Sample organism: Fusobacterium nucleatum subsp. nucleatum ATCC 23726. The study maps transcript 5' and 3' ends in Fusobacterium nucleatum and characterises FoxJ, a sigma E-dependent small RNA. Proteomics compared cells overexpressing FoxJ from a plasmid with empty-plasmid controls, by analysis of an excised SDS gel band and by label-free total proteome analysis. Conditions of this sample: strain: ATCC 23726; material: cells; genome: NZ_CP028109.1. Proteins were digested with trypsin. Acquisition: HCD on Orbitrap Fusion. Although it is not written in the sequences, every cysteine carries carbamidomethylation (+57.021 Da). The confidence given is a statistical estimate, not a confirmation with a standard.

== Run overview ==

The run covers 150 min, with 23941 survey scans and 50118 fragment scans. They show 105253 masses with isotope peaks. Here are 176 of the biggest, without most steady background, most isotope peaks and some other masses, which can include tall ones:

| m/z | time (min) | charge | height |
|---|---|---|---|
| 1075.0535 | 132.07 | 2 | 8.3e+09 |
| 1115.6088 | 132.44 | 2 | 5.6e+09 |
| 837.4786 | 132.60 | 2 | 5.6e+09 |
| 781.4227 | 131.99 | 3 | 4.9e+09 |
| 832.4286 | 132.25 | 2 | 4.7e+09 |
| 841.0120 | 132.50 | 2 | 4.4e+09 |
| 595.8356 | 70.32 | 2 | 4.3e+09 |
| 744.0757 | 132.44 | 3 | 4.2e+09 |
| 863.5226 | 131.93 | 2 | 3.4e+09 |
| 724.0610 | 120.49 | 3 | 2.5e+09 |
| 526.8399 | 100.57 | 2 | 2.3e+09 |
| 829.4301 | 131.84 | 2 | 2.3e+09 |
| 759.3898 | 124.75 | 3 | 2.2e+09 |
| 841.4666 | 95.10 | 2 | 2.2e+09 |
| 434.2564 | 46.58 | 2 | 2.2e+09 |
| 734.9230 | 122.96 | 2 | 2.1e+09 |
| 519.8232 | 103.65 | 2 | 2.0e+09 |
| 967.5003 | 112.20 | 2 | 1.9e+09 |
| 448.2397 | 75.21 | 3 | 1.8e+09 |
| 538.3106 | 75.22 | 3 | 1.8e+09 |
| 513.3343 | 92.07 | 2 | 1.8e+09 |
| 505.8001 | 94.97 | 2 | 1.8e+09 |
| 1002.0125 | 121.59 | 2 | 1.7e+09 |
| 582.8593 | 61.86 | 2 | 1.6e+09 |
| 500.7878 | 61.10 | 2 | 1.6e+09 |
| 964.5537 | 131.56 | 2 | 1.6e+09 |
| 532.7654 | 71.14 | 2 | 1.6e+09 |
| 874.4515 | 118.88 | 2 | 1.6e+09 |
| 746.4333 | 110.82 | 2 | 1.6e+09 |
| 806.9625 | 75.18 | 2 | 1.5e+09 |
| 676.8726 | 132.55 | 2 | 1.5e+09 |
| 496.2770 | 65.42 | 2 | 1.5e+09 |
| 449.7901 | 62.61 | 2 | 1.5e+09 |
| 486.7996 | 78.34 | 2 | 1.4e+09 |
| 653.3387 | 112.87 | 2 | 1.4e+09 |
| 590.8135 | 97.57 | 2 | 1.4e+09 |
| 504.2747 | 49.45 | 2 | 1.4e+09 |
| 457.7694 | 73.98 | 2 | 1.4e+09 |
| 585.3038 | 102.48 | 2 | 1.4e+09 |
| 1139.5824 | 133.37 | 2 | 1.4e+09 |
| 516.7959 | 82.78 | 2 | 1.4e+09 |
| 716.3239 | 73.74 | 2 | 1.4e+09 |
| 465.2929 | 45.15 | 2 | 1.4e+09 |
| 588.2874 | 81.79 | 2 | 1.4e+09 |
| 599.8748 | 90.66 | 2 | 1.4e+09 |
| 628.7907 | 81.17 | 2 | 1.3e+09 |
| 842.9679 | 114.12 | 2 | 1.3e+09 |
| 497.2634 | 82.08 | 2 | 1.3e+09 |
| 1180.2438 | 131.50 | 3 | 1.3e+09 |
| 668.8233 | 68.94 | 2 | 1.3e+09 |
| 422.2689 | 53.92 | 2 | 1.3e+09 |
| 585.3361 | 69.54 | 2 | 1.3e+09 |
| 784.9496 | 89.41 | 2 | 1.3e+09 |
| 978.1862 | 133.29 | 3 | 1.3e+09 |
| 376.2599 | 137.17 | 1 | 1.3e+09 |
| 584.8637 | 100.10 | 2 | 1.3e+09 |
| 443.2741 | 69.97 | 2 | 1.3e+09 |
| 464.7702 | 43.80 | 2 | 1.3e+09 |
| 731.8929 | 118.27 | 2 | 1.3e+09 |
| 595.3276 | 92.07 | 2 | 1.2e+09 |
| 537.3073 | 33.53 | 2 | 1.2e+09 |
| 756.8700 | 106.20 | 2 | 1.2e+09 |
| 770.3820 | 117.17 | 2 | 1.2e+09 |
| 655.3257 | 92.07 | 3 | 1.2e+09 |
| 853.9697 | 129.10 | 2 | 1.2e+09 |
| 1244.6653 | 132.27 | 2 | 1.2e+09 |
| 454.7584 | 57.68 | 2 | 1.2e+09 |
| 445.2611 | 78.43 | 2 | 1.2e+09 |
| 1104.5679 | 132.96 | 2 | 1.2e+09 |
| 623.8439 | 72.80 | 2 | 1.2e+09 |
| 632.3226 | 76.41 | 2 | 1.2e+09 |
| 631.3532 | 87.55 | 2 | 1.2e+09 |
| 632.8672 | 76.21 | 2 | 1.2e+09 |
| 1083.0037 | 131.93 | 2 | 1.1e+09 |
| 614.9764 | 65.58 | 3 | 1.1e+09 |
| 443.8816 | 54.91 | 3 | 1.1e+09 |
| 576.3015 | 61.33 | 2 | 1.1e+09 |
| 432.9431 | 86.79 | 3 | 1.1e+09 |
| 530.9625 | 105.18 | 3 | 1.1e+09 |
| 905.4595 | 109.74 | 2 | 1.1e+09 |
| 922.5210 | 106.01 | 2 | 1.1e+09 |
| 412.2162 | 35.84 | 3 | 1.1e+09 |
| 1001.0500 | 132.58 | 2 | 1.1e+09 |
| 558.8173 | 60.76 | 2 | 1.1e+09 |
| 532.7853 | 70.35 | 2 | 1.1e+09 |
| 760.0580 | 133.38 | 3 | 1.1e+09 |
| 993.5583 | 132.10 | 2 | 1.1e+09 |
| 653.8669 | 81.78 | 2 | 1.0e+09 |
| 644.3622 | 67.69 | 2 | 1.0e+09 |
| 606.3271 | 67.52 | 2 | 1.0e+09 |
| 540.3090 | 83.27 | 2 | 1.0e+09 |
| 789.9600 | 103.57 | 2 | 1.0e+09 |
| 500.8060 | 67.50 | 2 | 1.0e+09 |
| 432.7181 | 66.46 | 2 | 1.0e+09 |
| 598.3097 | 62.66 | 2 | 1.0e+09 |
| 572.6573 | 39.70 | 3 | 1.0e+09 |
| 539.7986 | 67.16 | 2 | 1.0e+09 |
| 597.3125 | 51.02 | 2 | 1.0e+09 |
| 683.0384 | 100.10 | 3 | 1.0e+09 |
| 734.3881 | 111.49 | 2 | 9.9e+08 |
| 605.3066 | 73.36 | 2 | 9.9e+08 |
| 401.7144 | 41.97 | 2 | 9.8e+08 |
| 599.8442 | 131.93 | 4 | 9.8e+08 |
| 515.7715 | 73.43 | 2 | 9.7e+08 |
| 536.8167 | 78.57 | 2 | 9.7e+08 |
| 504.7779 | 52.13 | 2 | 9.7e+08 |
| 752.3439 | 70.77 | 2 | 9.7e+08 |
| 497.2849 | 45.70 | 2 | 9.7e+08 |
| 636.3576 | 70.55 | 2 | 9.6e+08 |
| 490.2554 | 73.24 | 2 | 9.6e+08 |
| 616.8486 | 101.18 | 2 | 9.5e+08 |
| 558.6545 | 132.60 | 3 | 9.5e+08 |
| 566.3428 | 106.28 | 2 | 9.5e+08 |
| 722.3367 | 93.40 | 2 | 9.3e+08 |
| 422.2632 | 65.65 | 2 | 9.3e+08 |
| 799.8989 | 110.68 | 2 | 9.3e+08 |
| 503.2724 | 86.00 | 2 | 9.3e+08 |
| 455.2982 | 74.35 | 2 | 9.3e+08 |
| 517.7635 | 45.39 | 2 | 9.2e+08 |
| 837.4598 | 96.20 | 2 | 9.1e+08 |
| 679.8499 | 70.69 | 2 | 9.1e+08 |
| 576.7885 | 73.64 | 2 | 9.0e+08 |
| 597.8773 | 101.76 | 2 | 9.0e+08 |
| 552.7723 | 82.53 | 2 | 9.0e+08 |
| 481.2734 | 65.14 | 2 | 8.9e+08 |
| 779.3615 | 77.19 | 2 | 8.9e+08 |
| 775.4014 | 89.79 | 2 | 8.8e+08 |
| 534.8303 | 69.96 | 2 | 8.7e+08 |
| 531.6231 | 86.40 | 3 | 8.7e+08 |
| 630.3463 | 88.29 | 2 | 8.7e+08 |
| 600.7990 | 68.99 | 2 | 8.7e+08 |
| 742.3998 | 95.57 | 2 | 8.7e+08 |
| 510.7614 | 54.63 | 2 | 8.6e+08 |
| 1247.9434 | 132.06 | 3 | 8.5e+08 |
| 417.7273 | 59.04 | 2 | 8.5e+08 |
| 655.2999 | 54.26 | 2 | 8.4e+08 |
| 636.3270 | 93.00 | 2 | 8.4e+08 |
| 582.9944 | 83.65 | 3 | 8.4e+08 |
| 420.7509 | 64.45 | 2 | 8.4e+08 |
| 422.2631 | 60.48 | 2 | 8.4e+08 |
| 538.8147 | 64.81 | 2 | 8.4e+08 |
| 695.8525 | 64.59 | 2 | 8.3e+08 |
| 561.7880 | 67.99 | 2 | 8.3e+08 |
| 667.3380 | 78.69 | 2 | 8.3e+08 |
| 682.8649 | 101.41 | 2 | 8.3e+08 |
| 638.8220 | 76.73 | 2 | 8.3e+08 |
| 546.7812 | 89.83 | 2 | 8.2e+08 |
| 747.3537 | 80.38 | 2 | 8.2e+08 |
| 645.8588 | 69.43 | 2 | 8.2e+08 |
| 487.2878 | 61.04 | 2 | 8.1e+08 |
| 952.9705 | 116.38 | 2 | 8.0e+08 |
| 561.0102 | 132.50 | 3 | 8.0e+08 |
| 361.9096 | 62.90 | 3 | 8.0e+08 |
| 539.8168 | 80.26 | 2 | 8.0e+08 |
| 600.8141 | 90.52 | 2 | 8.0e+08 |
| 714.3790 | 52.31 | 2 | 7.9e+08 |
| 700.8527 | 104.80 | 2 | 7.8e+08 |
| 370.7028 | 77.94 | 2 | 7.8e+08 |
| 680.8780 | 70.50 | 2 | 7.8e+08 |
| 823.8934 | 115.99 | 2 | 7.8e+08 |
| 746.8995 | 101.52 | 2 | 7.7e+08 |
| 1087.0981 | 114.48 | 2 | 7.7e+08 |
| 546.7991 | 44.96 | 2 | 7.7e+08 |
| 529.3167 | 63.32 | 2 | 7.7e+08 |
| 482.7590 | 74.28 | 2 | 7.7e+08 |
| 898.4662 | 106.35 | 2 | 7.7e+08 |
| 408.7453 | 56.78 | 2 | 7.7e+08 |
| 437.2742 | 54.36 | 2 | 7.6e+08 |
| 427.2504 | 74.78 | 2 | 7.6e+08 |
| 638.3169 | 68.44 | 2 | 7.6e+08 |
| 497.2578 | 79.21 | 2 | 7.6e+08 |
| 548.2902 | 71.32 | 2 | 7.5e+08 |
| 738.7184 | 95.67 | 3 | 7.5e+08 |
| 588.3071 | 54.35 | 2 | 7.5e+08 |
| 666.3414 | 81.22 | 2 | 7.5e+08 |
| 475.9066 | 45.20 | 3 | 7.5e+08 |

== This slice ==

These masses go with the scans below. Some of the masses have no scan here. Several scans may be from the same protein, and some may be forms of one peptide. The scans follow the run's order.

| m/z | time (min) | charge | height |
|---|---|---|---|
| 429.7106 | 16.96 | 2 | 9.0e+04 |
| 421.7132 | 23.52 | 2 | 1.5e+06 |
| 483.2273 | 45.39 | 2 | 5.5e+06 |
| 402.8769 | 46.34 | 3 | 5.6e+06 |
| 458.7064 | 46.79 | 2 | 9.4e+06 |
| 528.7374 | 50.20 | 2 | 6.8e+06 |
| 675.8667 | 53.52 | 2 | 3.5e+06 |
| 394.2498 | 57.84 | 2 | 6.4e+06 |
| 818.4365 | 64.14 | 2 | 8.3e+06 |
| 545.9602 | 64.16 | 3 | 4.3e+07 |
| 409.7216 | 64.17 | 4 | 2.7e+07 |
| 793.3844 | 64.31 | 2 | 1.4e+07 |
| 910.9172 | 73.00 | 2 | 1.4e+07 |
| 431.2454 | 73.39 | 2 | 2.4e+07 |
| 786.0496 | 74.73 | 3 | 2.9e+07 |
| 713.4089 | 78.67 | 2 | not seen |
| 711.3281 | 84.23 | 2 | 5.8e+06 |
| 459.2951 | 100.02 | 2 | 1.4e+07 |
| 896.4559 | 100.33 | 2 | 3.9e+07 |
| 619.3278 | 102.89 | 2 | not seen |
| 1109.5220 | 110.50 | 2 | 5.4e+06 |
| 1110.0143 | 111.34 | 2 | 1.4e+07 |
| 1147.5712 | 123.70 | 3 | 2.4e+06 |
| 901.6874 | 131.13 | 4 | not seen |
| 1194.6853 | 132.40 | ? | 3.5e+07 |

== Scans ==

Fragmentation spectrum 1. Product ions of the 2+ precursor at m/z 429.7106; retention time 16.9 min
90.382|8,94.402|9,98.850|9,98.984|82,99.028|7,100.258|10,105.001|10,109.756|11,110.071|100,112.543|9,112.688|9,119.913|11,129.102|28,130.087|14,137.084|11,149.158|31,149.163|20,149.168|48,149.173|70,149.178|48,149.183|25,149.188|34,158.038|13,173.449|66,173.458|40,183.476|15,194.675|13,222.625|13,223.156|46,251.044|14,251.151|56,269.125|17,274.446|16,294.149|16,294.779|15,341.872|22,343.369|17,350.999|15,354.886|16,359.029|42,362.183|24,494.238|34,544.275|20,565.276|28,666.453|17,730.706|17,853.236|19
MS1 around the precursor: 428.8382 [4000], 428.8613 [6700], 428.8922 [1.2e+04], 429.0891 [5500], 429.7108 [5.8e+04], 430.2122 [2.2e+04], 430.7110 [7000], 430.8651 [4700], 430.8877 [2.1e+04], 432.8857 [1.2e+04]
Annotation: 110.07 H immonium | 129.10 y1-H2O | 130.09 y1-NH3 | 223.16 a2 | 251.15 b2 | 294.15 y2 | 362.18 b3-H2O | 494.24 b4 | 544.28 y5-CH4SO | 565.28 b5
Likeliest peptide: HLENAM(+15.99)K, 95%

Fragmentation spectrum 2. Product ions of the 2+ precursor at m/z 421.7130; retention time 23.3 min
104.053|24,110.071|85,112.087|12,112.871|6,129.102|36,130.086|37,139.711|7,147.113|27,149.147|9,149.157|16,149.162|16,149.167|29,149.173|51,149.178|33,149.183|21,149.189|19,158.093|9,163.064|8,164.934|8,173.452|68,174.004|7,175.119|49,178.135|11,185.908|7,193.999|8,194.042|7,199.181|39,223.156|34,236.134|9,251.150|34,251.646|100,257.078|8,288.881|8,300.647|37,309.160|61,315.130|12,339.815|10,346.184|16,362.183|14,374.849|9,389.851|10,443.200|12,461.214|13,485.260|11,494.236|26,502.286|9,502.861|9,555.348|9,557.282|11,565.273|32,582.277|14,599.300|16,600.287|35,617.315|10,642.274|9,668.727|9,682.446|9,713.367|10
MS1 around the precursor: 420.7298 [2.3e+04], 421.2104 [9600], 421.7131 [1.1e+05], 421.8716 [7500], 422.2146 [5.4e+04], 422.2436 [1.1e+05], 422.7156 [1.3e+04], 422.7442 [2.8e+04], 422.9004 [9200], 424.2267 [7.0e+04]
Against scan 1, this peptide measures about 16.00 Da lighter. Recurring here: that scan's b2, b4 and b5.
Annotation: 104.05 M immonium | 110.07 H immonium | 129.10 y1-H2O | 130.09 y1-NH3 | 147.11 y1 | 223.16 a2 | 251.15 b2 | 315.13 int(ENA) | 362.18 b3-H2O | 494.24 b4 | 565.27 b5
Likeliest peptide: HLENAMK, 90%

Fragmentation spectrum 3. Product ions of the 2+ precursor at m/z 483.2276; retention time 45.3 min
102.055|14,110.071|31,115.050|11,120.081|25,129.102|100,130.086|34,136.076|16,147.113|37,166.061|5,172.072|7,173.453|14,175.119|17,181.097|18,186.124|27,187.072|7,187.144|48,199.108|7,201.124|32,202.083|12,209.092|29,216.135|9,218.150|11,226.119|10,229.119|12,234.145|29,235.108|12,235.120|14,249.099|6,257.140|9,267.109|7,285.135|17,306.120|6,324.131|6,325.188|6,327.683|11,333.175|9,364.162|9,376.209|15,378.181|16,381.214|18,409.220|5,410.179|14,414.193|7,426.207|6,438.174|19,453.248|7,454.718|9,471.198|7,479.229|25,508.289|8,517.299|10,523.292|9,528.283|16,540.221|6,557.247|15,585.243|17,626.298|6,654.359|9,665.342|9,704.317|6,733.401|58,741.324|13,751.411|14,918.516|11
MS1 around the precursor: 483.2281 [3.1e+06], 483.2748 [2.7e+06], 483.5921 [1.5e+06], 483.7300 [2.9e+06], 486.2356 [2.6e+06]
Annotation: 102.06 E immonium | 110.07 H immonium | 115.05 b2 | 120.08 F immonium | 129.10 y1-H2O | 130.09 y1-NH3 | 147.11 y1 | 172.07 b3 | 216.14 y2-H2O | 234.15 y2 | 306.12 int(GEH-H2O) | 324.13 int(GEH) | 333.18 y5++ | 381.21 y3 | 410.18 b8++ | 426.21 y7++ | 438.17 b5 | 454.72 y8++ | 471.20 int(GEHF) | 528.28 y4 | 557.25 a6 | 585.24 b6 | 665.34 y5
Likeliest peptide: GGGEHFFSK, 99%
Likely co-fragmented peptide: EPDFTCAK, charge 2, m/z 484.21; its peaks: 218.15 y2 | 378.18 y3 | 479.23 y4 | 626.30 y5 | 741.32 y6

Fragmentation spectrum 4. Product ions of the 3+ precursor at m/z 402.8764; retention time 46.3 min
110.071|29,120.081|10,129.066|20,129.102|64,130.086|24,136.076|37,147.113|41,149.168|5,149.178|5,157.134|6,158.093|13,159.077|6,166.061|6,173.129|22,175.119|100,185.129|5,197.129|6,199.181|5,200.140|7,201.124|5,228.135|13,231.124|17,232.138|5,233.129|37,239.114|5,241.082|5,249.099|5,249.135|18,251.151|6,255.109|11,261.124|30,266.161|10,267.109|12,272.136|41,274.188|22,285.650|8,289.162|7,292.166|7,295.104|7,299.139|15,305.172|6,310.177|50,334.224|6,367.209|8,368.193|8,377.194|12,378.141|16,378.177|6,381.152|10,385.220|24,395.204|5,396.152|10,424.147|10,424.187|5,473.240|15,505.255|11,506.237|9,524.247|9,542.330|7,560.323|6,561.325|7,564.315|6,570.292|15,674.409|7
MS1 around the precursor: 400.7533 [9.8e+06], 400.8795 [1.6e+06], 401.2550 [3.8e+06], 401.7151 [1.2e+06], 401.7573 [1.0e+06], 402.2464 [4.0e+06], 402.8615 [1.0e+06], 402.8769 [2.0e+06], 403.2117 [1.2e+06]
Annotation: 110.07 H immonium | 129.10 y1-H2O | 130.09 y1-NH3 | 136.08 Y immonium | 147.11 y1 | 249.14 b2-NH3 | 266.16 b2 | 285.65 y4++ | 292.17 y2-H2O | 310.18 y2 | 367.21 a3 | 377.19 b3-H2O | 378.14 int(HEE-H2O) | 378.18 b3-NH3 | 395.20 b3 | 396.15 int(HEE) | 424.19 int(PYY) | 473.24 y3 | 506.24 b4-H2O | 524.25 b4 | 570.29 y4
Likeliest peptide: KHEEIPYYK, 99%

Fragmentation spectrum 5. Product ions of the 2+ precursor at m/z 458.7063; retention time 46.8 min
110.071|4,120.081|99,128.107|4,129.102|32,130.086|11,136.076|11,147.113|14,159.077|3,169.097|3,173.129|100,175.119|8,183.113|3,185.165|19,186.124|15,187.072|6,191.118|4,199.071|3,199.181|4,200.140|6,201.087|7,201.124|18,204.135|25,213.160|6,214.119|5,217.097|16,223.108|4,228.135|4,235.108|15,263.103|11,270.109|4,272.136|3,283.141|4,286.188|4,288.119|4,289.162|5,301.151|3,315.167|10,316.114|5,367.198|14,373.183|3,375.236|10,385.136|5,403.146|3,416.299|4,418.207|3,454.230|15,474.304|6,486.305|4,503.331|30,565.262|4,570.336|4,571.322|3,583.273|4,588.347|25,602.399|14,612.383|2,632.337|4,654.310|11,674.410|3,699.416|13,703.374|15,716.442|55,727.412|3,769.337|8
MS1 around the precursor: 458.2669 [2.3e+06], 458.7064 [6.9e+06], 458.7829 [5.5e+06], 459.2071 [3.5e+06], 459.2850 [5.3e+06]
Annotation: 120.08 F immonium | 129.10 y1-H2O | 130.09 y1-NH3 | 136.08 Y immonium | 147.11 y1 | 186.12 y2-H2O | 204.14 y2 | 235.11 a2 | 263.10 b2 | 270.11 int(AES-H2O) | 288.12 int(AES) | 316.11 int(DAE) | 367.20 y3 | 403.15 int(DAES) | 454.23 y4 | 565.26 y5-H2O | 583.27 y5 | 654.31 y6 | 769.34 y7
Likeliest peptide: FDAESYGK, 99%

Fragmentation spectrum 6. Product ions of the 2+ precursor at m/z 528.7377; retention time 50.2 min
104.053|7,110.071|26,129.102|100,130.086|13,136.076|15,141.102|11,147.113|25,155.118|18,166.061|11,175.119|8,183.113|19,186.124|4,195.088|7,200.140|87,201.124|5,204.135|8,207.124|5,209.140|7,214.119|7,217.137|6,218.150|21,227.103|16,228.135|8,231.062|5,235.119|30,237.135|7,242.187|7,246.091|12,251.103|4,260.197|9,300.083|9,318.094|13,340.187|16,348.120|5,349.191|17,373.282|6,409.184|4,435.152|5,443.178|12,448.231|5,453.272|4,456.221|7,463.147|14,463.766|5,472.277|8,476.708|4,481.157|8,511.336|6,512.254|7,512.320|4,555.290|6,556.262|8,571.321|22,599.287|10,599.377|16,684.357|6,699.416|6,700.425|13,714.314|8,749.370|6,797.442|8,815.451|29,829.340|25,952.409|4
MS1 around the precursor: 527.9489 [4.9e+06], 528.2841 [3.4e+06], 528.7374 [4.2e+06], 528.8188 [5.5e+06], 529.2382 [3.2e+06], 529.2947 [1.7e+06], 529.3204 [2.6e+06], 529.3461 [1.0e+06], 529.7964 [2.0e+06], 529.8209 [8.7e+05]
Annotation: 104.05 M immonium | 129.10 y1-H2O | 130.09 y1-NH3 | 136.08 Y immonium | 147.11 y1 | 200.14 a2 | 201.12 y2-NH3 | 218.15 y2 | 228.14 b2 | 300.08 int(DDS-H2O) | 318.09 int(DDS) | 349.19 y3 | 481.16 int(DDSY) | 512.25 y4 | 599.29 y5 | 714.31 y6 | 829.34 y7
Likeliest peptide: NIDDSYMAK, 99%
Likely co-fragmented peptide: LKDTPEIIK, charge 2, m/z 528.82; its peaks: 242.19 b2 | 260.20 y2 | 373.28 y3 | 599.38 y5 | 684.36 b6 | 700.43 y6 | 797.44 b7 | 815.45 y7

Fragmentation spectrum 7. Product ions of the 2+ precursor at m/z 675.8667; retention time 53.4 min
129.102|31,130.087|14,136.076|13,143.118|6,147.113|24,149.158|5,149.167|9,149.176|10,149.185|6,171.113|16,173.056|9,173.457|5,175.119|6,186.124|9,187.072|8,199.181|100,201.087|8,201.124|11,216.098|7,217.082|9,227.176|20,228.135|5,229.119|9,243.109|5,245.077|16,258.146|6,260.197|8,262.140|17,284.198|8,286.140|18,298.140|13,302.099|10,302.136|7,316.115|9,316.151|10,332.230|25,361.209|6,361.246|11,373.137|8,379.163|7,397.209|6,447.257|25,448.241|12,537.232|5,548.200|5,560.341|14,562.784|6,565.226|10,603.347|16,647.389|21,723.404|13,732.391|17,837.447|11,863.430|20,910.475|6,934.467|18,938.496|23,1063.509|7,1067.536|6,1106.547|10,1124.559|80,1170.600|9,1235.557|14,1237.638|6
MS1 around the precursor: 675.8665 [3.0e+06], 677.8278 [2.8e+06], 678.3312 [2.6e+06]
Annotation: 129.10 y1-H2O | 130.09 y1-NH3 | 136.08 Y immonium | 147.11 y1 | 173.06 int(DG) | 186.12 int(GK) | 187.07 int(GE) | 199.18 a2 | 201.12 int(ID-CO) | 216.10 int(TN) | 227.18 b2 | 229.12 int(ID) | 284.20 b3 | 332.23 y3 | 379.16 int(TNY) | 447.26 y4 | 560.34 y5 | 562.78 y10++ | 723.40 y6 | 837.45 y7 | 938.50 y8 | 1067.54 y9 | 1106.55 y10-H2O | 1124.56 y10 | 1237.64 y11
Likeliest peptide: IIGETNYIDGKK, 99%
Likely co-fragmented peptide: IGDEAMENQTLK, charge 2, m/z 674.82; its peaks: 171.11 b2 | 260.20 y2 | 286.14 b3 | 361.25 y3 | 603.35 y5 | 732.39 y6 | 863.43 y7 | 934.47 y8 | 1063.51 y9 | 1235.56 y11

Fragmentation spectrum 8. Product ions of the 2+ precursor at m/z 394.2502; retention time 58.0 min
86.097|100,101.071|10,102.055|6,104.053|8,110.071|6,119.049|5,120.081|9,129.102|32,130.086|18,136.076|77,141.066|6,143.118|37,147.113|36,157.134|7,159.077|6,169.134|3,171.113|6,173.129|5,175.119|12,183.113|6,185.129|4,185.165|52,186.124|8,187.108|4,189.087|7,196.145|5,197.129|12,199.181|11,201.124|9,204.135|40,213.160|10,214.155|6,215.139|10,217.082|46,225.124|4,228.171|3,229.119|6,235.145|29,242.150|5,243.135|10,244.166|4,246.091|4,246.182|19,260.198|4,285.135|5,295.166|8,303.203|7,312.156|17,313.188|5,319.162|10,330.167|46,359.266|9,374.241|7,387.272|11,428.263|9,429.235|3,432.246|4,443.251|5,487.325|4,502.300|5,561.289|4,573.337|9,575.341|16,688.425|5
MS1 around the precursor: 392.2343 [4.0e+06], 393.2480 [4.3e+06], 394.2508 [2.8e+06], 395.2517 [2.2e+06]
Annotation: 86.10 L/I immonium | 102.06 E immonium | 129.10 y1-H2O | 130.09 y1-NH3 | 147.11 y1 | 185.17 a2 | 213.16 b2 | 228.17 y2-H2O | 246.18 y2 | 312.16 int(LSE-H2O) | 330.17 int(LSE) | 359.27 y3 | 429.24 b4 | 443.25 int(LSEL) | 575.34 y5 | 688.43 y6
Likeliest peptide: VLSELVK, 70%

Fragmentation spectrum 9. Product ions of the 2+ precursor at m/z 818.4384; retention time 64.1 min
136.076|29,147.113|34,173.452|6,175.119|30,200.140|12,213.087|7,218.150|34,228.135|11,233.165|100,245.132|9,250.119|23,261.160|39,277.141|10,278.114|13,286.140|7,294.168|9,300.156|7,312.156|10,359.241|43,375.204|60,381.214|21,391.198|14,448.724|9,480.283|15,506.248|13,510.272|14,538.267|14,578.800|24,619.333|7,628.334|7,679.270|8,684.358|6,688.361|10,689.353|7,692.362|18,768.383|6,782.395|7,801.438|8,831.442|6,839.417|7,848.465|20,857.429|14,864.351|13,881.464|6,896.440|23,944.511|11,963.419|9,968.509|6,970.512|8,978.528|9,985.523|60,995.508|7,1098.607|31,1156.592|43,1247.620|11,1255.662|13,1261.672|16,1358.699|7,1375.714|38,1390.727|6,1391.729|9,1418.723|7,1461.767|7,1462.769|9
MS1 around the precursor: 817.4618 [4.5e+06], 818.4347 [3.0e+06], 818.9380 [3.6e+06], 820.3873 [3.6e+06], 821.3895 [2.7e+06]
Annotation: 136.08 Y immonium | 147.11 y1 | 200.14 y2-H2O | 213.09 int(PD) | 218.15 y2 | 228.14 int(IN) | 233.17 a2 | 250.12 int(NY-CO) | 261.16 b2 | 278.11 int(NY) | 294.17 int(HR) | 312.16 int(PDV) | 375.20 b3 | 381.21 y3 | 391.20 int(INY) | 480.28 y4 | 506.25 int(HRPD) | 510.27 a4 | 538.27 b4 | 578.80 b9++ | 619.33 b10-H2O++ | 628.33 b10++ | 688.36 y11++ | 692.36 y6 | 831.44 y7-NH3 | 848.47 y7 | 944.51 b7 | 985.52 y8 | 1098.61 y9 | 1156.59 b9 | 1255.66 b10 | 1261.67 y10 | 1358.70 y11-NH3 | 1375.71 y11 | 1390.73 a11 | 1391.73 a11 13C | 1418.72 b11
Likeliest peptide: FINYIHRPDVYAK, 99%

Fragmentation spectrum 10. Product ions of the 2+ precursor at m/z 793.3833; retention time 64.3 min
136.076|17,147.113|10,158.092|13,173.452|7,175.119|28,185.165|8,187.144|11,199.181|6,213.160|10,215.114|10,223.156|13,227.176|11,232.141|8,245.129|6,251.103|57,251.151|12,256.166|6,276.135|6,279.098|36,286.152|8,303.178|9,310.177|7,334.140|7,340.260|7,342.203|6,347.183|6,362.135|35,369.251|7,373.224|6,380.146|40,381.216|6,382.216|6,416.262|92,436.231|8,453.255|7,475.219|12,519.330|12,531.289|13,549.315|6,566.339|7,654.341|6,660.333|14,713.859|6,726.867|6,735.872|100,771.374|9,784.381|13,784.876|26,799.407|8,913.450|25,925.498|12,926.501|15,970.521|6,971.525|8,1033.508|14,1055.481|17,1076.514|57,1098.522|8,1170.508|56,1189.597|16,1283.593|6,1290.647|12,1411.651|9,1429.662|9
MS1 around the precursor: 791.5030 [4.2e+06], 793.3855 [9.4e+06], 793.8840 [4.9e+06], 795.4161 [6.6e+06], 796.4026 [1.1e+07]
Annotation: 136.08 Y immonium | 158.09 y1-NH3 | 175.12 y1 | 215.11 y2-NH3 | 232.14 y2 | 251.10 a2 | 279.10 b2 | 286.15 y3-NH3 | 303.18 y3 | 362.14 b3-H2O | 380.15 b3 | 416.26 y4 | 475.22 b4-H2O | 531.29 y5 | 654.34 y11++ | 660.33 y6 | 726.87 y12-H2O++ | 735.87 y12++ | 784.38 prec-H2O++ | 784.88 prec-NH3++ | 799.41 y7-NH3 | 913.45 y8-NH3 | 1055.48 b8 | 1076.51 y9-NH3 | 1170.51 b9 | 1189.60 y10-NH3 | 1283.59 b10 | 1290.65 y11-NH3 | 1411.65 b12
Likeliest peptide: DYTIYNREDLAGR, 99%

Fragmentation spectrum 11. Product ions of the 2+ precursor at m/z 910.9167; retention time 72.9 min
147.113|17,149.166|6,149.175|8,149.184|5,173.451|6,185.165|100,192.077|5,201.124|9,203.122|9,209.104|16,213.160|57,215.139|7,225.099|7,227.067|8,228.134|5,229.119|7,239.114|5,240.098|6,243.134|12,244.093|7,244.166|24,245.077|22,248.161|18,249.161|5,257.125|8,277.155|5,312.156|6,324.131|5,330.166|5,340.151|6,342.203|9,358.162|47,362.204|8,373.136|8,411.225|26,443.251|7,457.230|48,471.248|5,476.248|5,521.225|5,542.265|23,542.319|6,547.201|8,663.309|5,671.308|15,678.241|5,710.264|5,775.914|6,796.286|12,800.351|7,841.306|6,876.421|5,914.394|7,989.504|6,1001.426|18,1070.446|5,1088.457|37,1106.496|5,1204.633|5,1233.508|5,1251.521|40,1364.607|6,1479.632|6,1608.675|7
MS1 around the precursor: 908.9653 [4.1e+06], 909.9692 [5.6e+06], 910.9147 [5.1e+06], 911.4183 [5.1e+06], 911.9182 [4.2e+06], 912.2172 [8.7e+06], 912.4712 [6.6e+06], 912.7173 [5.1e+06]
Annotation: 147.11 y1 | 185.17 a2 | 201.12 int(DI-CO) | 213.16 b2 | 215.14 int(IE-CO) | 227.07 int(ED-H2O) | 229.12 int(DI) | 243.13 int(IE) | 244.09 int(NE) | 245.08 int(ED) | 248.16 y2 | 249.16 int(IY-CO) | 277.16 int(IY) | 340.15 int(IED-H2O) | 342.20 b3 | 358.16 int(IED) | 373.14 int(NEE) | 411.23 y3 | 457.23 b4 | 471.25 int(IEDI) | 521.23 int(EDIY) | 542.27 y4 | 671.31 y5 | 800.35 y6 | 914.39 y7 | 1001.43 y8 | 1070.45 y9-H2O | 1088.46 y9 | 1233.51 y10-H2O | 1251.52 y10 | 1364.61 y11 | 1479.63 y12 | 1608.68 y13
Likeliest peptide: VIEDIYSSNEEMYTK, 99%

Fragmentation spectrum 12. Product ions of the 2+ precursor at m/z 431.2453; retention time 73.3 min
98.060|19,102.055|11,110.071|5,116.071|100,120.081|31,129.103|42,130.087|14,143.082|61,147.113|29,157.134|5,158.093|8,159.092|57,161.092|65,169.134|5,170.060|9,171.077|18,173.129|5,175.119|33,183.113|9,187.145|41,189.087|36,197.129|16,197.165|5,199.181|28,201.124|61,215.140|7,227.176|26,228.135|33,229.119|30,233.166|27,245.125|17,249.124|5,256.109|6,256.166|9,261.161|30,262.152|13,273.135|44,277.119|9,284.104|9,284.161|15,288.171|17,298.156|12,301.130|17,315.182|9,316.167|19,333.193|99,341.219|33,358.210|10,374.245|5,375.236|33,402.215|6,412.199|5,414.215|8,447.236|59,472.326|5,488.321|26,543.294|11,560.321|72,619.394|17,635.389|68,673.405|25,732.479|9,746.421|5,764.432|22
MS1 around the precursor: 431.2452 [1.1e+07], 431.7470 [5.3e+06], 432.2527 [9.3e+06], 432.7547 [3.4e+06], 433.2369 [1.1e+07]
Annotation: 129.10 y1-H2O | 130.09 y1-NH3 | 147.11 y1 | 159.09 W immonium | 161.09 a2 | 171.08 b2-H2O | 189.09 b2 | 284.16 b3-H2O | 315.18 y2-H2O | 316.17 y2-NH3 | 333.19 y2 | 341.22 int(ILN) | 414.22 int(LNW) | 447.24 y3 | 543.29 y4-NH3 | 560.32 y4 | 673.41 y5
Likeliest peptide: STILNWK, 99%

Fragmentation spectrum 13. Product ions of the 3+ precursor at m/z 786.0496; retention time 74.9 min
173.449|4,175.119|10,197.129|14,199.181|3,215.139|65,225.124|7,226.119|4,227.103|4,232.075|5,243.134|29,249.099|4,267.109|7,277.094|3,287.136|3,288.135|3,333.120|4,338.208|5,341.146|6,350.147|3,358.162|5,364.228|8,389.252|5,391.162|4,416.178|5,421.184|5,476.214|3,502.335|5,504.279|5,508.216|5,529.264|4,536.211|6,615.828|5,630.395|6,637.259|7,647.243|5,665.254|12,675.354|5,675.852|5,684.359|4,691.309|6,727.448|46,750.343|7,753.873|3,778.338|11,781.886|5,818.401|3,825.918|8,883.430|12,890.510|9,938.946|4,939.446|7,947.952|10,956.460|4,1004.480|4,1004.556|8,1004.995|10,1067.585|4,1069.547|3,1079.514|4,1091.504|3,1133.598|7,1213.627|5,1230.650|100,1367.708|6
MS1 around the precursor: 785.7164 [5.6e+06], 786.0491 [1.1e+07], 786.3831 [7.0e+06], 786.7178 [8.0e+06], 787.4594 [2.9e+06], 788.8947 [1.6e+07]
Annotation: none
Likeliest peptide: unidentified

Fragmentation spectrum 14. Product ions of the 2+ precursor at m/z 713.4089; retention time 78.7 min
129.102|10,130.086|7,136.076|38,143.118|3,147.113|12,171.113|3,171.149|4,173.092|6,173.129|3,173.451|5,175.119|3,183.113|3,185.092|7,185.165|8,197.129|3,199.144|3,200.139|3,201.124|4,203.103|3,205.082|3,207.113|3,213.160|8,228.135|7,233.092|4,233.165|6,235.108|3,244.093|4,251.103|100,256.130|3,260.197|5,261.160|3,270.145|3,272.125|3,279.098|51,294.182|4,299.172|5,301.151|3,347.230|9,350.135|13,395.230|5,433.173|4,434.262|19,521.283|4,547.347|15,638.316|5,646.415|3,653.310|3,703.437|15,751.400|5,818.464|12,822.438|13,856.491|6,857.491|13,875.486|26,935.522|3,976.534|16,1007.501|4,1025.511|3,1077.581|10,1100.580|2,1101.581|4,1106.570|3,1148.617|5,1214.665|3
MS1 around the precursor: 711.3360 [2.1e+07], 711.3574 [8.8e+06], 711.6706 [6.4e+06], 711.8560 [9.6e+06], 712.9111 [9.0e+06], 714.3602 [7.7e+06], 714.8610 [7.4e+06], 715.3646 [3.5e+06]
Annotation: none
Likeliest peptide: unassigned
Some peaks fit a peptide that may have been co-isolated: DYATTGDGVLSSLK, charge 2, m/z 713.86; its peaks: 147.11 y1 | 260.20 y2 | 279.10 b2 | 347.23 y3 | 350.14 b3 | 434.26 y4 | 547.35 y5 | 646.42 y6 | 703.44 y7 | 818.46 y8 | 875.49 y9 | 976.53 y10 | 1077.58 y11 | 1148.62 y12

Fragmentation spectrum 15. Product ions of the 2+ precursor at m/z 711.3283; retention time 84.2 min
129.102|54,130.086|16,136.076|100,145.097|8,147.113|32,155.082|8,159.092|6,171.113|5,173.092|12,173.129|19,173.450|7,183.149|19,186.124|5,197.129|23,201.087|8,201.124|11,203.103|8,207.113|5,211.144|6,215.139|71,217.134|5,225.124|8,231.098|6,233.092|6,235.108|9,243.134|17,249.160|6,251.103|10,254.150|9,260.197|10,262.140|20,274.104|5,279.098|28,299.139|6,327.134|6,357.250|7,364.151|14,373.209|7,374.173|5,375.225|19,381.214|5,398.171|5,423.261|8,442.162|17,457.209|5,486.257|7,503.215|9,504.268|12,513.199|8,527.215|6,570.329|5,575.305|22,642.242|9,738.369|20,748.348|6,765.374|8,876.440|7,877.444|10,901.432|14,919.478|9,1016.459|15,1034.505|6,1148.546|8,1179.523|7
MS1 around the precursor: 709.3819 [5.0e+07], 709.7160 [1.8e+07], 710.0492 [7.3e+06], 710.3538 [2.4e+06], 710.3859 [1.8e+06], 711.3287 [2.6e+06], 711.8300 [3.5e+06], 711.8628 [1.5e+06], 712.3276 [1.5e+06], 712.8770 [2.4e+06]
Annotation: 129.10 y1-H2O | 130.09 y1-NH3 | 136.08 Y immonium | 147.11 y1 | 173.09 int(AE-CO) | 201.09 int(AE) | 207.11 int(YA-CO) | 215.14 a2 | 225.12 b2-H2O | 235.11 int(YA) | 243.13 b2 | 251.10 int(YD-CO) | 262.14 y2 | 279.10 int(YD) | 299.14 int(YY-CO) | 327.13 int(YY) | 364.15 int(YAE) | 375.23 y3 | 398.17 int(YYA) | 442.16 int(YDY) | 486.26 y4-H2O | 503.22 b4-H2O | 504.27 y4 | 513.20 int(DYYA) | 527.22 int(YYAE) | 575.31 y5 | 738.37 y6 | 901.43 y7 | 1016.46 y8 | 1179.52 y9
Likeliest peptide: ELYDYYAEIDK, 99%

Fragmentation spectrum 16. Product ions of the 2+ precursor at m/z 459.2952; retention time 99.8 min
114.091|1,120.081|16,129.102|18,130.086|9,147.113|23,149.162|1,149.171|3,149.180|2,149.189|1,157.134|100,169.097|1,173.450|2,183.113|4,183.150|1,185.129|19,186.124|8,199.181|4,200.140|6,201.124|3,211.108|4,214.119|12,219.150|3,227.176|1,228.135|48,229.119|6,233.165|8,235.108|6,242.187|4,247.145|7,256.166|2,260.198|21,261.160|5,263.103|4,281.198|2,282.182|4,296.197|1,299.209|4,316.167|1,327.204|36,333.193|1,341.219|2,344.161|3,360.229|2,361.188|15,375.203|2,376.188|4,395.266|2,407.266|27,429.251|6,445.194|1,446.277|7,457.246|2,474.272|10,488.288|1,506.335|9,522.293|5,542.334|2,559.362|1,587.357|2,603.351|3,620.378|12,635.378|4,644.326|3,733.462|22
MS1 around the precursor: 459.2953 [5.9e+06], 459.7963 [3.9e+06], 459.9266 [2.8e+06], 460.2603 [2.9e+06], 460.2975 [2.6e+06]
Annotation: 120.08 F immonium | 129.10 y1-H2O | 130.09 y1-NH3 | 147.11 y1 | 157.13 a2 | 185.13 b2 | 186.12 int(NV-CO) | 199.18 int(IL-CO) | 200.14 int(LN-CO) | 214.12 int(NV) | 219.15 int(VF-CO) | 227.18 int(IL) | 228.14 int(LN) | 233.17 int(FL-CO) | 242.19 y2-H2O | 247.15 int(VF) | 260.20 y2 | 261.16 int(FL) | 327.20 int(LNV) | 341.22 int(ILN) | 360.23 int(VFL) | 361.19 int(NVF) | 407.27 y3 | 474.27 int(LNVF) | 506.34 y4 | 603.35 y5-NH3 | 620.38 y5 | 733.46 y6
Likeliest peptide: AILNVFLK, 99%

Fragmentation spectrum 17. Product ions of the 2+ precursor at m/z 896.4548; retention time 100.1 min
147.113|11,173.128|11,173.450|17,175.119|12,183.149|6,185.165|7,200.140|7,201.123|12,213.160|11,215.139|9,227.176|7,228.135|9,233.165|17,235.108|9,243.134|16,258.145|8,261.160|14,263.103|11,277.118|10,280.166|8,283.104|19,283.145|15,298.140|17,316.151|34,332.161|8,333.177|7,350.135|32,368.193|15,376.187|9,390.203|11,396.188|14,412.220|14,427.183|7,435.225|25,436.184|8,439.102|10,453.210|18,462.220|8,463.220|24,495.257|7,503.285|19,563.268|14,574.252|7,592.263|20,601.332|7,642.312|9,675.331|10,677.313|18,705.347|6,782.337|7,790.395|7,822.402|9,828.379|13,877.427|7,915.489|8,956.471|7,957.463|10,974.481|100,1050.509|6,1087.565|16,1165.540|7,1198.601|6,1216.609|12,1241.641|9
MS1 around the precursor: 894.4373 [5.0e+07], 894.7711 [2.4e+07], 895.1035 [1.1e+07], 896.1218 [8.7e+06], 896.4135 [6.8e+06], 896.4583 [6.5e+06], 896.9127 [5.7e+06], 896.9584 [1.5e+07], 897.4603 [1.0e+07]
Annotation: 147.11 y1 | 173.13 a2 | 201.12 b2 | 298.14 b3-H2O | 316.15 b3 | 333.18 y3 | 350.14 int(SDF) | 376.19 int(DFI) | 390.20 int(FIE) | 412.22 int(PSIN) | 435.23 a4 | 462.22 y4 | 463.22 b4 | 503.29 int(FIEI) | 563.27 y5 | 642.31 int(PSINTE) | 677.31 y6 | 705.35 b6 | 790.40 y7 | 877.43 y8 | 915.49 b8 | 956.47 y9-H2O | 957.46 y9-NH3 | 974.48 y9 | 1087.57 y10 | 1198.60 y11-H2O | 1216.61 y11
Likeliest peptide: ISDFIEIPSINTEADK, 99%

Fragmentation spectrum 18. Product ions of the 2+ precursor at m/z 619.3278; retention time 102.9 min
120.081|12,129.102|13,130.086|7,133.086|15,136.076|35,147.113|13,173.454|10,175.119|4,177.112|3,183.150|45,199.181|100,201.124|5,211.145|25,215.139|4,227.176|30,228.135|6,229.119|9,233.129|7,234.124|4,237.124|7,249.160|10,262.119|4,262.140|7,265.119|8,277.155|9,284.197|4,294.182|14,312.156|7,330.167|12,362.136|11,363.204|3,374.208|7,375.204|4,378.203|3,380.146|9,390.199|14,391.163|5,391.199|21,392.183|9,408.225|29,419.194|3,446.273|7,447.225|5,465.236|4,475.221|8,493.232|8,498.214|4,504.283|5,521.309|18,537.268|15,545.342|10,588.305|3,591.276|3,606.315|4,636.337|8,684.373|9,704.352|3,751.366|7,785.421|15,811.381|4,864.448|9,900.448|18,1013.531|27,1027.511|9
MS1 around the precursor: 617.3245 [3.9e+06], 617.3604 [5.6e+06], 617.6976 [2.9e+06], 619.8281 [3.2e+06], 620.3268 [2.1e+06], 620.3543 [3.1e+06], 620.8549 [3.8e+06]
Annotation: 120.08 F immonium | 129.10 y1-H2O | 130.09 y1-NH3 | 136.08 Y immonium | 147.11 y1 | 183.15 a2 | 211.15 b2 | 262.14 y2 | 374.21 b3 | 375.20 int(VFGA) | 390.20 y4 | 391.16 int(FGAD) | 392.18 int(YLD) | 419.19 int(DVFG) | 537.27 y5 | 636.34 y6 | 751.37 y7 | 864.45 y8 | 1027.51 y9
Likeliest peptide: PLYLDVFGADK, 99%

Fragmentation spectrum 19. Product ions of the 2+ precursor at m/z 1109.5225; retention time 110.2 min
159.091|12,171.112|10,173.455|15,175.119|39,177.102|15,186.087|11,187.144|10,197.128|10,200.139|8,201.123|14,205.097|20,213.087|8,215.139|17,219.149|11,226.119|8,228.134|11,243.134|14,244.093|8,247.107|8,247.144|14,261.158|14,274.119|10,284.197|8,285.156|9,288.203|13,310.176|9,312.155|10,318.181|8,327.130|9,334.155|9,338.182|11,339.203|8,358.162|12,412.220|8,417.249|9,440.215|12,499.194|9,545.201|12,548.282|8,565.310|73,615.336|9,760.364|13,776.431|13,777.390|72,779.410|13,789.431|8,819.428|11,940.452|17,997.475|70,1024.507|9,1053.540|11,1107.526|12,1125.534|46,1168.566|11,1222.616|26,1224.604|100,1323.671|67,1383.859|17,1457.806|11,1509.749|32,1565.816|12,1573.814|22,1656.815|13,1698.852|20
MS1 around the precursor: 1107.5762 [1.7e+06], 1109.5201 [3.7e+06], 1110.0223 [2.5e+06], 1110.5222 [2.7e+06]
Annotation: 159.09 W immonium | 175.12 y1 | 177.10 a2 | 186.09 int(AN) | 200.14 int(VQ-CO) | 205.10 b2 | 213.09 int(PD) | 228.13 int(VQ) | 285.16 int(VQG) | 327.13 int(PDN) | 334.16 int(FW) | 338.18 y2 | 440.22 int(PDNI) | 545.20 b6-NH3 | 548.28 y4-NH3 | 565.31 y4 | 760.36 y6-NH3 | 777.39 y6 | 940.45 y7 | 997.48 y8 | 1107.53 y9-H2O | 1125.53 y9 | 1224.60 y10 | 1323.67 y11 | 1509.75 y12 | 1656.82 y13
Likeliest peptide: GFANGDFWVVQGYPDNIYR, 99%

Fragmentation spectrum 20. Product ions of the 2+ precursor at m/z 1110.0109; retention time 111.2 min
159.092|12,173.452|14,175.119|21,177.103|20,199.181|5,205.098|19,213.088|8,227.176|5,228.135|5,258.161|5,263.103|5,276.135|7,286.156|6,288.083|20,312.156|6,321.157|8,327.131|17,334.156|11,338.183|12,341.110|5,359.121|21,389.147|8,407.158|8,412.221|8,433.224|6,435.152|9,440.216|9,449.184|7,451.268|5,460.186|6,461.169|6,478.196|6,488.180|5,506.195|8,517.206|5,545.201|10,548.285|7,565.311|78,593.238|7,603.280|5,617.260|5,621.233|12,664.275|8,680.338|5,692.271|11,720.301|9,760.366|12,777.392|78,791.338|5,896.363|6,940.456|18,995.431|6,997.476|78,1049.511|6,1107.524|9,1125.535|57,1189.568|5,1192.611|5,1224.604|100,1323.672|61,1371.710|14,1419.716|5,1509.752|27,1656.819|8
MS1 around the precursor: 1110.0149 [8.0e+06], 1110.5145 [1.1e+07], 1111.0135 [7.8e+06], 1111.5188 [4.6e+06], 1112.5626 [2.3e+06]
Compared with scan 19, the neutral mass is about 0.98 Da heavier. The peaks in common include scan 19's y6, y7, y8, y9, y10, y11, y12 and y13.
Annotation: 159.09 W immonium | 175.12 y1 | 177.10 a2 | 205.10 b2 | 213.09 int(PD) | 228.14 int(VQ) | 258.16 int(WV-CO) | 263.10 int(DF) | 276.14 b3 | 286.16 int(WV) | 288.08 int(N(+0.98)GD) | 321.16 y2-NH3 | 327.13 int(PDN) | 334.16 int(FW) | 338.18 y2 | 359.12 int(AN(+0.98)GD) | 433.22 int(FWV) | 435.15 int(N(+0.98)GDF) | 440.22 int(PDNI) | 449.18 int(DFW) | 451.27 y3 | 545.20 b6-H2O | 548.29 y4-NH3 | 565.31 y4 | 603.28 int(PDNIY) | 680.34 y5 | 692.27 b7-H2O | 760.37 y6-NH3 | 777.39 y6 | 896.36 b8 | 940.46 y7 | 995.43 b9 | 997.48 y8 | 1107.52 y9-H2O | 1125.54 y9 | 1224.60 y10 | 1323.67 y11 | 1509.75 y12 | 1656.82 y13
Likeliest peptide: GFAN(+0.98)GDFWVVQGYPDNIYR, 95%

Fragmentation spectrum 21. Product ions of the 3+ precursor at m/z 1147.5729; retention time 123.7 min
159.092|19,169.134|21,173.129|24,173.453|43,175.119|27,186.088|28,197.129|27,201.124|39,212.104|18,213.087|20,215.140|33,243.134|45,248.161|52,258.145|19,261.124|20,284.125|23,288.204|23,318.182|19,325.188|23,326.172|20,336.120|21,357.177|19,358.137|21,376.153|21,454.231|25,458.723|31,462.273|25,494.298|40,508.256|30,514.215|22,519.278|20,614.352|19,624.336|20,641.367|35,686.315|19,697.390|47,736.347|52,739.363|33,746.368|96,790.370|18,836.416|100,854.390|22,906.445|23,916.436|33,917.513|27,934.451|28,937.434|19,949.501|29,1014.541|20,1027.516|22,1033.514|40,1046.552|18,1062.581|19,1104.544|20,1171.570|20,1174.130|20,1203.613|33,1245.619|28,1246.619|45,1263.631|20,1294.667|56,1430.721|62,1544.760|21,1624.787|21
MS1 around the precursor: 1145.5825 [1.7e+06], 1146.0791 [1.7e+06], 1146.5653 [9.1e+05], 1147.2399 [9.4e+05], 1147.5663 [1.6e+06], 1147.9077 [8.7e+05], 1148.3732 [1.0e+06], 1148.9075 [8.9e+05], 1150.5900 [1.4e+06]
Annotation: 248.16 y2 | 284.13 int(PAD) | 462.27 int(PPGPI) | 494.30 y4 | 514.22 int(PADTE) | 624.34 y5-NH3 | 641.37 y5 | 906.45 b9 | 916.44 y16-H2O++ | 917.51 y7 | 1046.55 y8 | 1104.54 b11 | 1203.61 b12 | 1245.62 y10-NH3 | 1246.62 y10-NH3 13C | 1430.72 y12 | 1544.76 y13
Likeliest peptide: GLPPGPICNPTVSSVNAAYNPADTEYLFFVTK as its M+1 isotope, 85%

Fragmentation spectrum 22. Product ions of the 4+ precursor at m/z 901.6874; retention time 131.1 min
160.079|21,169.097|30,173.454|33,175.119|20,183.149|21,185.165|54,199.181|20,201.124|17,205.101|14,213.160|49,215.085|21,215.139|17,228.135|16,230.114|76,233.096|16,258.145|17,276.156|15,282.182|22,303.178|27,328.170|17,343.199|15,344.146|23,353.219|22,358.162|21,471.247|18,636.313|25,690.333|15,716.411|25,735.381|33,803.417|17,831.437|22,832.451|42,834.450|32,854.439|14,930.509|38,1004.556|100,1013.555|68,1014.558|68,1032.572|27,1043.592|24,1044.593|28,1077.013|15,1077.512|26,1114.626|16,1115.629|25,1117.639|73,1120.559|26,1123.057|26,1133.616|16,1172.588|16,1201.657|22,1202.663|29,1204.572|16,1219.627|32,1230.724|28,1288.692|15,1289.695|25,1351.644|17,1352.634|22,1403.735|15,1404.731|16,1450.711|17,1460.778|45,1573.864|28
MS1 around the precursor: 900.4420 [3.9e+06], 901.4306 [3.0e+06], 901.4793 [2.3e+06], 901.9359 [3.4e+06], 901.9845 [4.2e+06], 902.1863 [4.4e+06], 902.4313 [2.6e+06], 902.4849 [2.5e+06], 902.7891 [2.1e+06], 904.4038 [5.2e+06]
Annotation: 205.10 a2 | 215.09 b2-H2O | 233.10 b2 | 258.15 y2-H2O | 276.16 y2 | 328.17 b3-H2O | 1077.01 y20++ | 1077.51 y20++ 13C | 1204.57 b10 | 1351.64 b11 | 1450.71 b12
Likeliest peptide: MTLLDDMREVFVPALALN(+0.98)GYKQDADSTEAMEK as its M+1 isotope, 45%; else MTLLDDMREVFVPALALNGYKQDADSTEAMEK as its M+2 isotope, 10%

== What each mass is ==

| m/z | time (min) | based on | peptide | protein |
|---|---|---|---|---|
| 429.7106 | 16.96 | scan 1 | HLENAM(+15.99)K | potD |
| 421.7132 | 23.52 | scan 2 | HLENAMK | potD |
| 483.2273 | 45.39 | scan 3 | GGGEHFFSK | mltG |
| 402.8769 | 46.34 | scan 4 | KHEEIPYYK | MORN repeat protein (D5RAX6) |
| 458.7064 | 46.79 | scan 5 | FDAESYGK | potD |
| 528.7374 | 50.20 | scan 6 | NIDDSYMAK | potD |
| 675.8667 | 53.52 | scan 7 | IIGETNYIDGKK | MORN repeat protein (D5RAX6) |
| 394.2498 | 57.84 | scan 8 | VLSELVK (uncertain) | Cyclic nucleotide-binding domain protein (D5REX3), if the peptide is right |
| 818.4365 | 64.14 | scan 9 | FINYIHRPDVYAK | potD |
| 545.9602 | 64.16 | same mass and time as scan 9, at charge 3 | FINYIHRPDVYAK | potD |
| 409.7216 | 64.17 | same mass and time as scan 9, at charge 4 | FINYIHRPDVYAK | potD |
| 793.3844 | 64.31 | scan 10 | DYTIYNREDLAGR | potD |
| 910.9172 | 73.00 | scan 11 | VIEDIYSSNEEMYTK | potD |
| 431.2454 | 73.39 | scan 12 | STILNWK | potD |
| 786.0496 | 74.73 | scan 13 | unknown | - |
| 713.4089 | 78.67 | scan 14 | unknown | - |
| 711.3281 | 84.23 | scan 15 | ELYDYYAEIDK | MORN repeat protein (D5RAX6) |
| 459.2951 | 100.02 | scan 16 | AILNVFLK | mltG |
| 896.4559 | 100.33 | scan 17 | ISDFIEIPSINTEADK | potD |
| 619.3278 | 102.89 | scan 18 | PLYLDVFGADK | MORN repeat protein (D5RAX6) |
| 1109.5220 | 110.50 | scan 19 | GFANGDFWVVQGYPDNIYR | potD |
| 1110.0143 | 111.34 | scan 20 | GFAN(+0.98)GDFWVVQGYPDNIYR | potD |
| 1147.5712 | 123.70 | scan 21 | GLPPGPICNPTVSSVNAAYNPADTEYLFFVTK as its M+1 isotope | mltG |
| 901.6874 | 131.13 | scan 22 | MTLLDDMREVFVPALALN(+0.98)GYKQDADSTEAMEK as its M+1 isotope (only a guess) | potD, if the peptide is right |
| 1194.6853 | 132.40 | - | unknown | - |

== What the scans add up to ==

- Scans 1, 2, 5, 6, 9, 10, 11, 12, 17, 19 and 20: 9 peptides of ABC transporter, solute-binding protein (potD, D5RAM6). These scans cover residues 51-65, 105-113, 147-159, 194-200, 206-232 and 267-302 of its 342 residues. Scan 22 may belong here too.
- Scans 3, 16 and 21: 3 peptides of Endolytic murein transglycosylase (mltG, D5RDE2). These scans cover residues 162-169 and 258-298 of its 310 residues.
- Scans 4, 7, 15 and 18: 4 peptides of MORN repeat protein (HMPREF0397_0361, D5RAX6). These scans cover residues 28-38, 61-71, 137-145 and 339-350 of its 355 residues.